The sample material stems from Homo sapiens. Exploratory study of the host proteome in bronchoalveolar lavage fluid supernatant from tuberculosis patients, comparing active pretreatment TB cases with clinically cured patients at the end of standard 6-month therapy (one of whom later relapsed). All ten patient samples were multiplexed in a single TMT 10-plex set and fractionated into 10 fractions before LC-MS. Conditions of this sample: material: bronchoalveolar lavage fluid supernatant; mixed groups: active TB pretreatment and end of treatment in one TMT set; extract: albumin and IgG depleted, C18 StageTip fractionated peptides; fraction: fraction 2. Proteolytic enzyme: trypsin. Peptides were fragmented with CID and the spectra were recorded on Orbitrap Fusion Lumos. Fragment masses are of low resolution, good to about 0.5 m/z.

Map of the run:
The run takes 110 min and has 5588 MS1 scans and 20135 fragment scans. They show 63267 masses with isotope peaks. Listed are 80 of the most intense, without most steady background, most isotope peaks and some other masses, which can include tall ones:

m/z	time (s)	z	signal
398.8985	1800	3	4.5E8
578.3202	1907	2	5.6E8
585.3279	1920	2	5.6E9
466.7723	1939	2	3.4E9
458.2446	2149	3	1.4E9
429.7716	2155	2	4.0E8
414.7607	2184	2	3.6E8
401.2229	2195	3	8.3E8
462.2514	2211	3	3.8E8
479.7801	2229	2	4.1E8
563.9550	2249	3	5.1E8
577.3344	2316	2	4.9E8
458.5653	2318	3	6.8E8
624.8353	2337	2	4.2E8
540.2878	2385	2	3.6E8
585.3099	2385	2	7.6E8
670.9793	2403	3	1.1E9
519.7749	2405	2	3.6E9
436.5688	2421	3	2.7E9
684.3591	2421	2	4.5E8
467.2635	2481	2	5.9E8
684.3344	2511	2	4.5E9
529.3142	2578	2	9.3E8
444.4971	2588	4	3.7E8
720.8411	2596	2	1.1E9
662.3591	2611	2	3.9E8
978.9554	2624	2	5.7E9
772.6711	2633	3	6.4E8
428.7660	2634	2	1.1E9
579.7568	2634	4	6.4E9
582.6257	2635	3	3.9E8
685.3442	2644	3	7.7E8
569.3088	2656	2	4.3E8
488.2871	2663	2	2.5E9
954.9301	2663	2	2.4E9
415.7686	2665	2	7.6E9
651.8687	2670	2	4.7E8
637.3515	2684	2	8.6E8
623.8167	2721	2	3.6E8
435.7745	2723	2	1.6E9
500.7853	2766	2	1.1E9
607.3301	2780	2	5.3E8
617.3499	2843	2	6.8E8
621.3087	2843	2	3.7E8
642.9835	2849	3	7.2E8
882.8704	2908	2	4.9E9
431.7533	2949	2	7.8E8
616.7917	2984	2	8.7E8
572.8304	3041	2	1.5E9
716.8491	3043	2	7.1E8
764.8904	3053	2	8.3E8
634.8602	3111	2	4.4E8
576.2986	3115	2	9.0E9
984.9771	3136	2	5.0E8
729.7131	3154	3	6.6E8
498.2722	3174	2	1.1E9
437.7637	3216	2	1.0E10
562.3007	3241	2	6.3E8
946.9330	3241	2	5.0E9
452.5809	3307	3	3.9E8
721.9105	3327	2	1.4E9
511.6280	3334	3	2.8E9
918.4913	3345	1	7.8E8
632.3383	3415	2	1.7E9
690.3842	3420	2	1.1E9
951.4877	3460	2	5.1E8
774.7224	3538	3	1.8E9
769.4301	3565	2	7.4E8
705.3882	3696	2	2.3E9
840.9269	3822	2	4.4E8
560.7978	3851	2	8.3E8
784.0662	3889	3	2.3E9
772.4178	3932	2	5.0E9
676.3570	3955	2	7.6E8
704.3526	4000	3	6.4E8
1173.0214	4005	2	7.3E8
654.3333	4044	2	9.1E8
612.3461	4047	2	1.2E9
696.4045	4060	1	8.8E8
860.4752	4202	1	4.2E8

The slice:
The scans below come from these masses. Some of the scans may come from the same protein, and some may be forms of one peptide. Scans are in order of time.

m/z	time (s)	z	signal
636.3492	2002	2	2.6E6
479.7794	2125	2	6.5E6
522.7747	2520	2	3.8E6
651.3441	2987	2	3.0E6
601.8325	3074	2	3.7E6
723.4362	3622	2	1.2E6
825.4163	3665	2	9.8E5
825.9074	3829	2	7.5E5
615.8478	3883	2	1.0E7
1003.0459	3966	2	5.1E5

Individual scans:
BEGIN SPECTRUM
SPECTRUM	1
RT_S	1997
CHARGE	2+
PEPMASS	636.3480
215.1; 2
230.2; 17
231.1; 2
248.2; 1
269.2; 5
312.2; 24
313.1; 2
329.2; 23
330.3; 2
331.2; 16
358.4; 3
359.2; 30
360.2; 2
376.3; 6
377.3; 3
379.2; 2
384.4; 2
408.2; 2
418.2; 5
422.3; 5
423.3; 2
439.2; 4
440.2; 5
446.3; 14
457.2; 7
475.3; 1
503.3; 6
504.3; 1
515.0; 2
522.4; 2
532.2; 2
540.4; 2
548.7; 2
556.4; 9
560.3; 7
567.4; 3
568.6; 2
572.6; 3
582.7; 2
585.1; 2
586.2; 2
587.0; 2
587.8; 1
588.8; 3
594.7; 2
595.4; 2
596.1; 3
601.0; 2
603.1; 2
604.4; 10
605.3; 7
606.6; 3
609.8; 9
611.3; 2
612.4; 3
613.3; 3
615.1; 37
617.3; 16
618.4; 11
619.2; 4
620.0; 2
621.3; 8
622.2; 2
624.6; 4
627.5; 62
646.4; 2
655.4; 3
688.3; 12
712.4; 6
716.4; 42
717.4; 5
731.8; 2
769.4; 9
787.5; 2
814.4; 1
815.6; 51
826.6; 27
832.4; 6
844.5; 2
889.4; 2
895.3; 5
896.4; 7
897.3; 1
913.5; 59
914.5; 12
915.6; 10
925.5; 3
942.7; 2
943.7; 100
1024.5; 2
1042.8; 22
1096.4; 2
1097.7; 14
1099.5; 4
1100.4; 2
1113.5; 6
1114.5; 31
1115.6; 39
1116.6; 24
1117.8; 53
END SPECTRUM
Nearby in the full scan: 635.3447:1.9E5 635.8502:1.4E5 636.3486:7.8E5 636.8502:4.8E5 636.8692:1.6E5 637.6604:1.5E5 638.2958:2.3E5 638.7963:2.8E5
Candidate sequences:
* (+229.16)-ESGGGVVQPGR	near certain
What each peak is: 943.7 [b8] | 627.5 [precursor-H2O^2+] | 913.5 [y10] | 815.6 [b7] | 716.4 [b6] | 359.2 [b1] | 826.6 [y9] | 312.2 [y3-NH3] | 329.2 [y3] | 331.2 [a1] | 617.3 [b5] | 1097.7 [b10] | 446.3 [b2] | 914.5 [y10 13C] | 556.4 [y5] | 769.4 [y8] | 560.3 [b4] | 712.4 [y7] | 503.3 [b3] | 717.4 [b6 13C] | 418.2 [a2] | 440.2 [y4-NH3] | 439.2 [y4-H2O] | 925.5 [b8-H2O] | 655.4 [y6] | 360.2 [b1 13C] | 787.5 [a7] | 215.1 [y2-NH3] | 504.3 [b3 13C]

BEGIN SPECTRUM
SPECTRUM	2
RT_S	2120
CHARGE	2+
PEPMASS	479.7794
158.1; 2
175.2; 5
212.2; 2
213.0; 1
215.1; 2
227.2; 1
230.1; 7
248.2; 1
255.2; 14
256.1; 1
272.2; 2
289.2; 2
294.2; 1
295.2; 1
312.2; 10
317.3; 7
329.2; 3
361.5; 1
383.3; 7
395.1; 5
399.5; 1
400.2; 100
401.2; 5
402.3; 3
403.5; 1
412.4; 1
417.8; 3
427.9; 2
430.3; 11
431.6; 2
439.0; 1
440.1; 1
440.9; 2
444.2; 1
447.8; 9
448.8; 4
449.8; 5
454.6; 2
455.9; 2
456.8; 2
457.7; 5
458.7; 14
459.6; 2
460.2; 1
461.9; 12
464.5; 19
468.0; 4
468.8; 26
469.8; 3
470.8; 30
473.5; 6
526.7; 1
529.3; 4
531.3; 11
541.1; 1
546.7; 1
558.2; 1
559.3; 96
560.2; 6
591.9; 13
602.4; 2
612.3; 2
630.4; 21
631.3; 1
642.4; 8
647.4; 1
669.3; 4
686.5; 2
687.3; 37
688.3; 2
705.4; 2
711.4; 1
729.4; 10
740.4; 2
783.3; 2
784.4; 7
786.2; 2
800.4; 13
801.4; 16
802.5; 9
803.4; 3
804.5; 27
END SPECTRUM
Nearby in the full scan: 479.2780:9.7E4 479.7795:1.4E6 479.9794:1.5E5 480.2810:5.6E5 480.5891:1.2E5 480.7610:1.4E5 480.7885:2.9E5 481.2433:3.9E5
Candidate sequences:
* (+229.16)-SLEAGPR	near certain
What each peak is: 400.2 [y4] | 559.3 [b3] | 687.3 [b5] | 470.8 [precursor-H2O^2+] | 630.4 [b4] | 255.2 [y2-NH3] | 430.3 [b2] | 531.3 [a3] | 312.2 [y3-NH3] | 642.4 [y6] | 784.4 [b6] | 383.3 [y4-NH3] | 317.3 [b1] | 560.2 [b3 13C] | 175.2 [y1] | 401.2 [y4 13C] | 529.3 [y5] | 669.3 [b5-H2O] | 329.2 [y3] | 688.3 [b5 13C] | 602.4 [a4] | 272.2 [y2] | 631.3 [b4 13C]

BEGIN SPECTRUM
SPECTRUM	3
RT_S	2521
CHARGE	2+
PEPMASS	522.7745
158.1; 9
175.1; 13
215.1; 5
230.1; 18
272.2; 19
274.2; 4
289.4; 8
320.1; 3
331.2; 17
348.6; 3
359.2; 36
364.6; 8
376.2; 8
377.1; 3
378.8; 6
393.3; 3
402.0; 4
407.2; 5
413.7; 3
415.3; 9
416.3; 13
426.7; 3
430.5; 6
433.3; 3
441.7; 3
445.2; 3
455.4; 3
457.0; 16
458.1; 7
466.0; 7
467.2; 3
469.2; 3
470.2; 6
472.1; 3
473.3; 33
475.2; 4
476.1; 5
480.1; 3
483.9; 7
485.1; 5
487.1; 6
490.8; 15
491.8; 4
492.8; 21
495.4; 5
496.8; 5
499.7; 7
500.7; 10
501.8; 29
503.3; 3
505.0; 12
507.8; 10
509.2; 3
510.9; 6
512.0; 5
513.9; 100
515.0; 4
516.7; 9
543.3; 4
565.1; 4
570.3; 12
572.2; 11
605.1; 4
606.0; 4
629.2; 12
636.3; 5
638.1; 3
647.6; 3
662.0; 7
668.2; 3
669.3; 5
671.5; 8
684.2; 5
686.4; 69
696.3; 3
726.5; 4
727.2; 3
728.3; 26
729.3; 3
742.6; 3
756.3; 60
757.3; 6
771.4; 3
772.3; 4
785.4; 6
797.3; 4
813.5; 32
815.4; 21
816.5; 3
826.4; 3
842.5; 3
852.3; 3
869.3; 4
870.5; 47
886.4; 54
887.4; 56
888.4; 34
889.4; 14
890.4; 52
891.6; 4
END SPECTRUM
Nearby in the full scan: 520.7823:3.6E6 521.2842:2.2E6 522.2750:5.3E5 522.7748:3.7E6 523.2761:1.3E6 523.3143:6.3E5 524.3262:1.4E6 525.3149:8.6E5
Candidate sequences:
* (+229.16)-EGGPWGGR	near certain
What each peak is: 513.9 [precursor-H2O^2+] | 686.4 [y7] | 756.3 [b5] | 870.5 [b7] | 359.2 [b1] | 473.3 [b3] | 813.5 [b6] | 272.2 [y3-NH3] | 331.2 [a1] | 175.1 [y1] | 416.3 [b2] | 570.3 [b4] | 629.2 [y6] | 572.2 [y5] | 158.1 [y1-NH3] | 757.3 [b5 13C] | 215.1 [y2-NH3] | 669.3 [y7-NH3] | 475.2 [y4]

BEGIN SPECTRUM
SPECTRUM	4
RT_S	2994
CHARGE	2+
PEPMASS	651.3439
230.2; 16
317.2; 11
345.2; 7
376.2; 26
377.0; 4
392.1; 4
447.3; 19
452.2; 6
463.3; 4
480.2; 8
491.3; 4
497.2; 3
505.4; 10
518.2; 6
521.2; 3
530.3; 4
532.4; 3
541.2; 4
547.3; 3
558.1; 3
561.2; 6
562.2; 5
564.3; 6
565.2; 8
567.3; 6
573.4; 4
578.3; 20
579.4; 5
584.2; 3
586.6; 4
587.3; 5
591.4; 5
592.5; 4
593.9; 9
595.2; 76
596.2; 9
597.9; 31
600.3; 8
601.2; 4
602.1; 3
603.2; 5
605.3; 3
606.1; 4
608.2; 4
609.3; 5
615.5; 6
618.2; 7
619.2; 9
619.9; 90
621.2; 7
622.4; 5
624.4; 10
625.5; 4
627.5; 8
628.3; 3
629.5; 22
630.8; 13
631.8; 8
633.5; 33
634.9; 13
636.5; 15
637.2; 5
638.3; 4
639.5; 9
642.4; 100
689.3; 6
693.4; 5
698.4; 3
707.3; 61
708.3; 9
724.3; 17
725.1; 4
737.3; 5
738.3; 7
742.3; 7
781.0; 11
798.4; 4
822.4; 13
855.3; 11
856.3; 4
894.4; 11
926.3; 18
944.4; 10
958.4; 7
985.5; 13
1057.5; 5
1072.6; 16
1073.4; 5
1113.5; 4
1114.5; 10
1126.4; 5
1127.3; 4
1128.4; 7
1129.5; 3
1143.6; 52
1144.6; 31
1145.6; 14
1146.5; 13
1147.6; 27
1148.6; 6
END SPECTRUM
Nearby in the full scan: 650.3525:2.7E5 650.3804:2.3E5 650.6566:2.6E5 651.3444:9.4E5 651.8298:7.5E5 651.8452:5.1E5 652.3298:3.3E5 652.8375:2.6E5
Candidate sequences:
* (+229.16)-SYDEMAK(+229.16)	near certain
What each peak is: 642.4 [precursor-H2O^2+] | 595.2 [b3] | 707.3 [y4] | 376.2 [y1] | 578.3 [y3] | 447.3 [y2] | 926.3 [b6] | 724.3 [b4] | 822.4 [y5] | 985.5 [y6] | 855.3 [b5] | 317.2 [b1] | 708.3 [y4 13C] | 596.2 [b3 13C] | 480.2 [b2] | 689.3 [y4-H2O] | 452.2 [a2] | 567.3 [a3] | 579.4 [y3 13C] | 725.1 [b4 13C] | 377.0 [y1 13C] | 856.3 [b5 13C]

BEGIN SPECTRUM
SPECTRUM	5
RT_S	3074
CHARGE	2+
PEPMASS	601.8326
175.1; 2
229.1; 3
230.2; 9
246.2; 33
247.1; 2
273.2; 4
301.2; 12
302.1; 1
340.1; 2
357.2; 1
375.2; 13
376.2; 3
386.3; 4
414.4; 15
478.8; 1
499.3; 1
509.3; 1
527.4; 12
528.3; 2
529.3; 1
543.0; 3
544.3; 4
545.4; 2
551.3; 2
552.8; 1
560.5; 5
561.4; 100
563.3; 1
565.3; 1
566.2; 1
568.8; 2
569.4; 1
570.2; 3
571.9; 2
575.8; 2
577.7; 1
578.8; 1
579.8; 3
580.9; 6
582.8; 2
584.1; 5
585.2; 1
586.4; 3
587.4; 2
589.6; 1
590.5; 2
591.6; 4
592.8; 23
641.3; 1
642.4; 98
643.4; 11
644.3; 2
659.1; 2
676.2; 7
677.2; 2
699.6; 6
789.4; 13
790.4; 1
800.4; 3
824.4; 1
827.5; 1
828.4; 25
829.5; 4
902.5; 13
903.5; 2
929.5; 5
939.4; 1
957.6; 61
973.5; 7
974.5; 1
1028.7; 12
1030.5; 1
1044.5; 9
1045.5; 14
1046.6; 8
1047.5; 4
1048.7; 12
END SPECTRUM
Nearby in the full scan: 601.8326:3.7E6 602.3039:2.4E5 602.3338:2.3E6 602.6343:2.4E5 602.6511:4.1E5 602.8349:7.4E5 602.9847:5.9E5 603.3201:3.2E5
Candidate sequences:
* (+229.16)-AILDGEEAR	near certain
What each peak is: 561.4 [y5] | 642.4 [b4] | 957.6 [b7] | 246.2 [y2] | 828.4 [b6] | 592.8 [precursor-H2O^2+] | 414.4 [b2] | 902.5 [y8] | 789.4 [y7] | 375.2 [y3] | 527.4 [b3] | 301.2 [b1] | 1028.7 [b8] | 643.4 [b4 13C] | 676.2 [y6] | 929.5 [a7] | 386.3 [a2] | 544.3 [y5-NH3] | 273.2 [a1] | 829.5 [b6 13C] | 800.4 [a6] | 229.1 [y2-NH3] | 376.2 [y3 13C] | 175.1 [y1] | 903.5 [y8 13C] | 528.3 [b3 13C] | 677.2 [y6 13C] | 790.4 [y7 13C]

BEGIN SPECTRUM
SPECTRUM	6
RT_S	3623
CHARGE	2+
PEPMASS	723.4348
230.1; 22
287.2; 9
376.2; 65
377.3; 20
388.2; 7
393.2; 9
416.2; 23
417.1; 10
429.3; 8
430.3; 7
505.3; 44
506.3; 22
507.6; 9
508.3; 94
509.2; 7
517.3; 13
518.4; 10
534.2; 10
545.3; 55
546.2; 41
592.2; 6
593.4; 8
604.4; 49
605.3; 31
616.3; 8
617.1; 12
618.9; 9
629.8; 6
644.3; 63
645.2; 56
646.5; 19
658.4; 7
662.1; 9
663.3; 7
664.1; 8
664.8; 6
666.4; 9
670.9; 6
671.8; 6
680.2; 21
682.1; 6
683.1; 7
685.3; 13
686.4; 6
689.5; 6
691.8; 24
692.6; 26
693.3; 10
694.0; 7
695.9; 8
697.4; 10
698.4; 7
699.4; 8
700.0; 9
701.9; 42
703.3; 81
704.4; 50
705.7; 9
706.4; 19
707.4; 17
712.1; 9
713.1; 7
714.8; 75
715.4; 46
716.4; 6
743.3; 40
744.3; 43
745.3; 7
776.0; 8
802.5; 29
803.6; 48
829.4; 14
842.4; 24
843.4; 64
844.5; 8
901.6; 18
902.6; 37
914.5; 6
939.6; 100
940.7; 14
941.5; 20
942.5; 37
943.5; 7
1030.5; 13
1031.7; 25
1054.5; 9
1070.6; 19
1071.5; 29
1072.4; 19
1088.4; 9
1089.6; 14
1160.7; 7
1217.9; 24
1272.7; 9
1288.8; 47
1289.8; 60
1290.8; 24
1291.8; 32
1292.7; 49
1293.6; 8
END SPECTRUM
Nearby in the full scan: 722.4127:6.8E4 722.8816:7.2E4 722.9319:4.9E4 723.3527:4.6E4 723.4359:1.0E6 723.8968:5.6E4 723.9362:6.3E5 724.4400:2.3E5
Candidate sequences:
* (+229.16)-GEEVVVVEK(+229.16)	near certain
What each peak is: 703.3 [y4] | 714.8 [precursor-H2O^2+] | 376.2 [y1] | 644.3 [b4] | 545.3 [b3] | 604.4 [y3] | 505.3 [y2] | 743.3 [b5] | 802.5 [y5] | 842.4 [b6] | 416.2 [b2] | 377.3 [y1 13C] | 941.5 [b7] | 1070.6 [b8] | 901.6 [y6] | 1030.5 [y7] | 517.3 [a3] | 287.2 [b1] | 616.3 [a4] | 388.2 [a2]

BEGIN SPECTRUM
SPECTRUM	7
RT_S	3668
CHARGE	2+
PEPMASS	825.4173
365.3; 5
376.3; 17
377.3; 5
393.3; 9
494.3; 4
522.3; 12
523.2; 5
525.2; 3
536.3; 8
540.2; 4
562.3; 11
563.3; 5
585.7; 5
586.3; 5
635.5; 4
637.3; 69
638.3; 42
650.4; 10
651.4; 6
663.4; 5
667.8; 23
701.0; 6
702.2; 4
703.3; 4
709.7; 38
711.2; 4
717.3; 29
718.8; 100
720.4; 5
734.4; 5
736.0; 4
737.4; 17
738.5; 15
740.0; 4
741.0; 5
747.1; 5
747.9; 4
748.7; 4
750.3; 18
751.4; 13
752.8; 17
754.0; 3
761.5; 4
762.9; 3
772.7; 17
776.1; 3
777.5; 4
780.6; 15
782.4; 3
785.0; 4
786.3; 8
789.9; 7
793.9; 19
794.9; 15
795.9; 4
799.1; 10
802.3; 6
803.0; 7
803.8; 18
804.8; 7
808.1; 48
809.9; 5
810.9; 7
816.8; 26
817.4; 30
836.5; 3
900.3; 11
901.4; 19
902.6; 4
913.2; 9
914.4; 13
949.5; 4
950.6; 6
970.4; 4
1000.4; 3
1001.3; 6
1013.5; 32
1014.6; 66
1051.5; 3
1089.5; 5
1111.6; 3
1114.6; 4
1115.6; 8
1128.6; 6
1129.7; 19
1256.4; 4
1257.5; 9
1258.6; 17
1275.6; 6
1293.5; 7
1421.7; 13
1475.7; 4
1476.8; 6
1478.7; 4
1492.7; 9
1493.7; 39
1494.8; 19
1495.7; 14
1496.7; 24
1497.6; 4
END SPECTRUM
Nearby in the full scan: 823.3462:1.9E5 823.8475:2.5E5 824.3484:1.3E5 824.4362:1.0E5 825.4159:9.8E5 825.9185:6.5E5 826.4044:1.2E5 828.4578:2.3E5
Candidate sequences:
* (+229.16)-YEDLYSNC(+57.02)K(+229.16)	near certain
What each peak is: 637.3 [b3] | 1013.5 [y6] | 750.3 [b4] | 737.4 [y4] | 376.3 [y1] | 522.3 [b2] | 900.3 [y5] | 650.4 [y3] | 1257.5 [y8 or b8-NH3] | 393.3 [b1] | 536.3 [y2] | 1128.6 [y7] | 377.3 [y1 13C] | 720.4 [y4-NH3] | 365.3 [a1] | 523.2 [b2 13C] | 494.3 [a2] | 1114.6 [b7] | 1256.4 [b8-H2O] | 1111.6 [y7-NH3] | 1000.4 [b6]

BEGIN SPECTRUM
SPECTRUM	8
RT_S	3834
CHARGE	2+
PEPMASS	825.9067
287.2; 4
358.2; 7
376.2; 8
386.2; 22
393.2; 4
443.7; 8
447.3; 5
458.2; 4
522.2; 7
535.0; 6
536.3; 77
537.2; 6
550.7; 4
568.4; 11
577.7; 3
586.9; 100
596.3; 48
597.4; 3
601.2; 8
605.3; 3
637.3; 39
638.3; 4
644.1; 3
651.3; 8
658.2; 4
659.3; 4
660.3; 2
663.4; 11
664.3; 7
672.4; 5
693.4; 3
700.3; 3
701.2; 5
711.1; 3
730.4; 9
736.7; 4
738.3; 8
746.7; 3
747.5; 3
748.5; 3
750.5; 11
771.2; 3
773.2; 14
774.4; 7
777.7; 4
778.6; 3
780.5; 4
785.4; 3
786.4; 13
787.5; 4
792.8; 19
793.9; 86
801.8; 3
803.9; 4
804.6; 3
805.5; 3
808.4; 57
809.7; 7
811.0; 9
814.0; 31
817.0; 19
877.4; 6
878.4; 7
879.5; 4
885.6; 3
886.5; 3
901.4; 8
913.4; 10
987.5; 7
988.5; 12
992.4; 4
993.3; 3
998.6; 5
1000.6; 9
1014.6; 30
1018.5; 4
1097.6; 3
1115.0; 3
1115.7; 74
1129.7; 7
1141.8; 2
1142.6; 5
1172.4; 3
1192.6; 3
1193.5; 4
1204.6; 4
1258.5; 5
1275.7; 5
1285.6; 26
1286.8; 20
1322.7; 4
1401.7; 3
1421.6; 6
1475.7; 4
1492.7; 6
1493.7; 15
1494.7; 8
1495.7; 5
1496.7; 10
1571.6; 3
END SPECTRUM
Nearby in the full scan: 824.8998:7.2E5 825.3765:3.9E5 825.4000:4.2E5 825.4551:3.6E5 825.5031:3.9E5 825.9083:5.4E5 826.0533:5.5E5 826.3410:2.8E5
Against scan 7, this peptide measures about 0.98 Da heavier. The peaks in common include that scan's b1, b2, b3, b4, b6, y1 and y2.
Candidate sequences:
* (+229.16)-YEDLYSN(+0.98)C(+57.02)K(+229.16)	near certain
What each peak is: 536.3 [y2] | 1115.7 [b7] | 637.3 [b3] | 1014.6 [y6] | 817.0 [precursor-H2O^2+] | 750.5 [b4] | 913.4 [b5] | 1000.6 [b6] | 738.3 [y4] | 376.2 [y1] | 901.4 [y5] | 651.3 [y3] | 1129.7 [y7] | 522.2 [b2] | 537.2 [y2 13C] | 1275.7 [b8] | 393.2 [b1] | 638.3 [b3 13C] | 1097.6 [b7-H2O] | 885.6 [a5]

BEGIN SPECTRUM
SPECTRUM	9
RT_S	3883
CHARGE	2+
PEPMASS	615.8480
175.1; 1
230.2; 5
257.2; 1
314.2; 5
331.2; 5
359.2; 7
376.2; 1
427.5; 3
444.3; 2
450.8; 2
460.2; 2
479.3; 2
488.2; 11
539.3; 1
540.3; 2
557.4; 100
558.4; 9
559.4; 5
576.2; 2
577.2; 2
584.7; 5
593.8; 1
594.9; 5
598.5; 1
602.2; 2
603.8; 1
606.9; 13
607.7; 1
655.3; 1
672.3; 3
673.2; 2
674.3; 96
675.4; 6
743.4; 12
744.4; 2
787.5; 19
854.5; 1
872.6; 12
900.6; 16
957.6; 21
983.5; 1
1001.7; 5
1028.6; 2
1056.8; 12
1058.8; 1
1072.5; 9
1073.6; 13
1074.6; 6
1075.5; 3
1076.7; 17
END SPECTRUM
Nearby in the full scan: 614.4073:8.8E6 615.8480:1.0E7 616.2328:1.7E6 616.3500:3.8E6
Candidate sequences:
* (+229.16)-EEADLLGVR	near certain
What each peak is: 557.4 [y5] | 674.3 [b4] | 957.6 [b7] | 787.5 [b5] | 900.6 [b6] | 606.9 [precursor-H2O^2+] | 1056.8 [b8] | 872.6 [y8] | 743.4 [y7] | 488.2 [b2] | 558.4 [y5 13C] | 359.2 [b1] | 675.4 [b4 13C] | 314.2 [y3-NH3] | 427.5 [y4-NH3] | 672.3 [y6] | 460.2 [a2] | 444.3 [y4] | 744.4 [y7 13C]

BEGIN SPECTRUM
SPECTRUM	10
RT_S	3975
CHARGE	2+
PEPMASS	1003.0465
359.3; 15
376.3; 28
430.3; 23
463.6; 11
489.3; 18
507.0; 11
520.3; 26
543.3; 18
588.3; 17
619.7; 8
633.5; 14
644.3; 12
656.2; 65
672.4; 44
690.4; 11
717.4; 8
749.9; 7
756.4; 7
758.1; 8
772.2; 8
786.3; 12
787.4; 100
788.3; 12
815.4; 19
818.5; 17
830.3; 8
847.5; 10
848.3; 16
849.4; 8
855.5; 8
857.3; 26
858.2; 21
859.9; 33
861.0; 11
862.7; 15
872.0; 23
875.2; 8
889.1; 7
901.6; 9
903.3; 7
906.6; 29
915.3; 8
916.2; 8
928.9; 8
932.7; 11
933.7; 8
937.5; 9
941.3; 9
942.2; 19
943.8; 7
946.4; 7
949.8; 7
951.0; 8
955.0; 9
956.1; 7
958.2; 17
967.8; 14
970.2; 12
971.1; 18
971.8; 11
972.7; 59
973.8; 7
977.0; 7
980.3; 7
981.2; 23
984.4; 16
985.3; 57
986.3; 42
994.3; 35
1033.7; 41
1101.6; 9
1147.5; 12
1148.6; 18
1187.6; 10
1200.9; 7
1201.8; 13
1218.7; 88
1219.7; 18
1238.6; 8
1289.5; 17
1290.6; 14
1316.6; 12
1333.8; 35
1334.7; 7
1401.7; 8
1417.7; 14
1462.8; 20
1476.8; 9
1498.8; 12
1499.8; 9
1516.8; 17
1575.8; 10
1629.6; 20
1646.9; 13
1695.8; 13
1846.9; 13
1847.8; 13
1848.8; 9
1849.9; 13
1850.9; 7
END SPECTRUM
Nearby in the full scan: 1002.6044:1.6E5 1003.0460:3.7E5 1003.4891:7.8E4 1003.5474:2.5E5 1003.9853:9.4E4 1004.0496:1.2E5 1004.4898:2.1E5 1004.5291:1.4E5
Candidate sequences:
* (+229.16)-EALENAN(+0.98)TNTEVLK(+229.16)	toss-up
* (+229.16)-EALEN(+0.98)ANTNTEVLK(+229.16)	long shot
These differ only in where the modification sits.
What each peak is (best match): 972.7 [b7] | 672.4 [b4] | 1033.7 [y7] | 1333.8 [y10] | 994.3 [precursor-H2O^2+] | 376.3 [y1] | 430.3 [b2] | 1462.8 [y11] | 1219.7 [y9] | 1148.6 [y8] | 489.3 [y2] | 543.3 [b3] | 588.3 [y3] | 1516.8 [b12] | 818.5 [y5] | 359.3 [b1] | 1417.7 [b11] | 1646.9 [y13] | 644.3 [a4] | 1498.8 [b12-H2O] | 932.7 [y6] | 1187.6 [b9] | 1575.8 [y12] | 717.4 [y4] | 973.8 [b7 13C] | 1334.7 [y10 13C]

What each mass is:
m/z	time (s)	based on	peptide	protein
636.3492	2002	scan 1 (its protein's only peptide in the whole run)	(+229.16)-ESGGGVVQPGR	IGHV3-30-3 (or a close relative) (rests on one peptide)
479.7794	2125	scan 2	(+229.16)-SLEAGPR	APOBR
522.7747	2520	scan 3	(+229.16)-EGGPWGGR	APOBR
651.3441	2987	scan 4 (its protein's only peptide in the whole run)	(+229.16)-SYDEMAK(+229.16)	LIPA (rests on one peptide)
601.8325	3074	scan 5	(+229.16)-AILDGEEAR	APOBR
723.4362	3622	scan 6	(+229.16)-GEEVVVVEK(+229.16)	APOBR
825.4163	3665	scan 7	(+229.16)-YEDLYSNC(+57.02)K(+229.16)	CRISP3
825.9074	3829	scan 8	(+229.16)-YEDLYSN(+0.98)C(+57.02)K(+229.16)	CRISP3
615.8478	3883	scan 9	(+229.16)-EEADLLGVR	APOBR
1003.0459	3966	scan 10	(+229.16)-EALENAN(+0.98)TNTEVLK(+229.16) (site uncertain)	CHMP4B

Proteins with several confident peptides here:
- Scans 2, 3, 5, 6 and 9: 5 peptides of Apolipoprotein B receptor (APOBR, Q0VD83). These scans cover residues 247-255, 294-302, 379-387, 601-607 and 833-840 of its 1097 residues.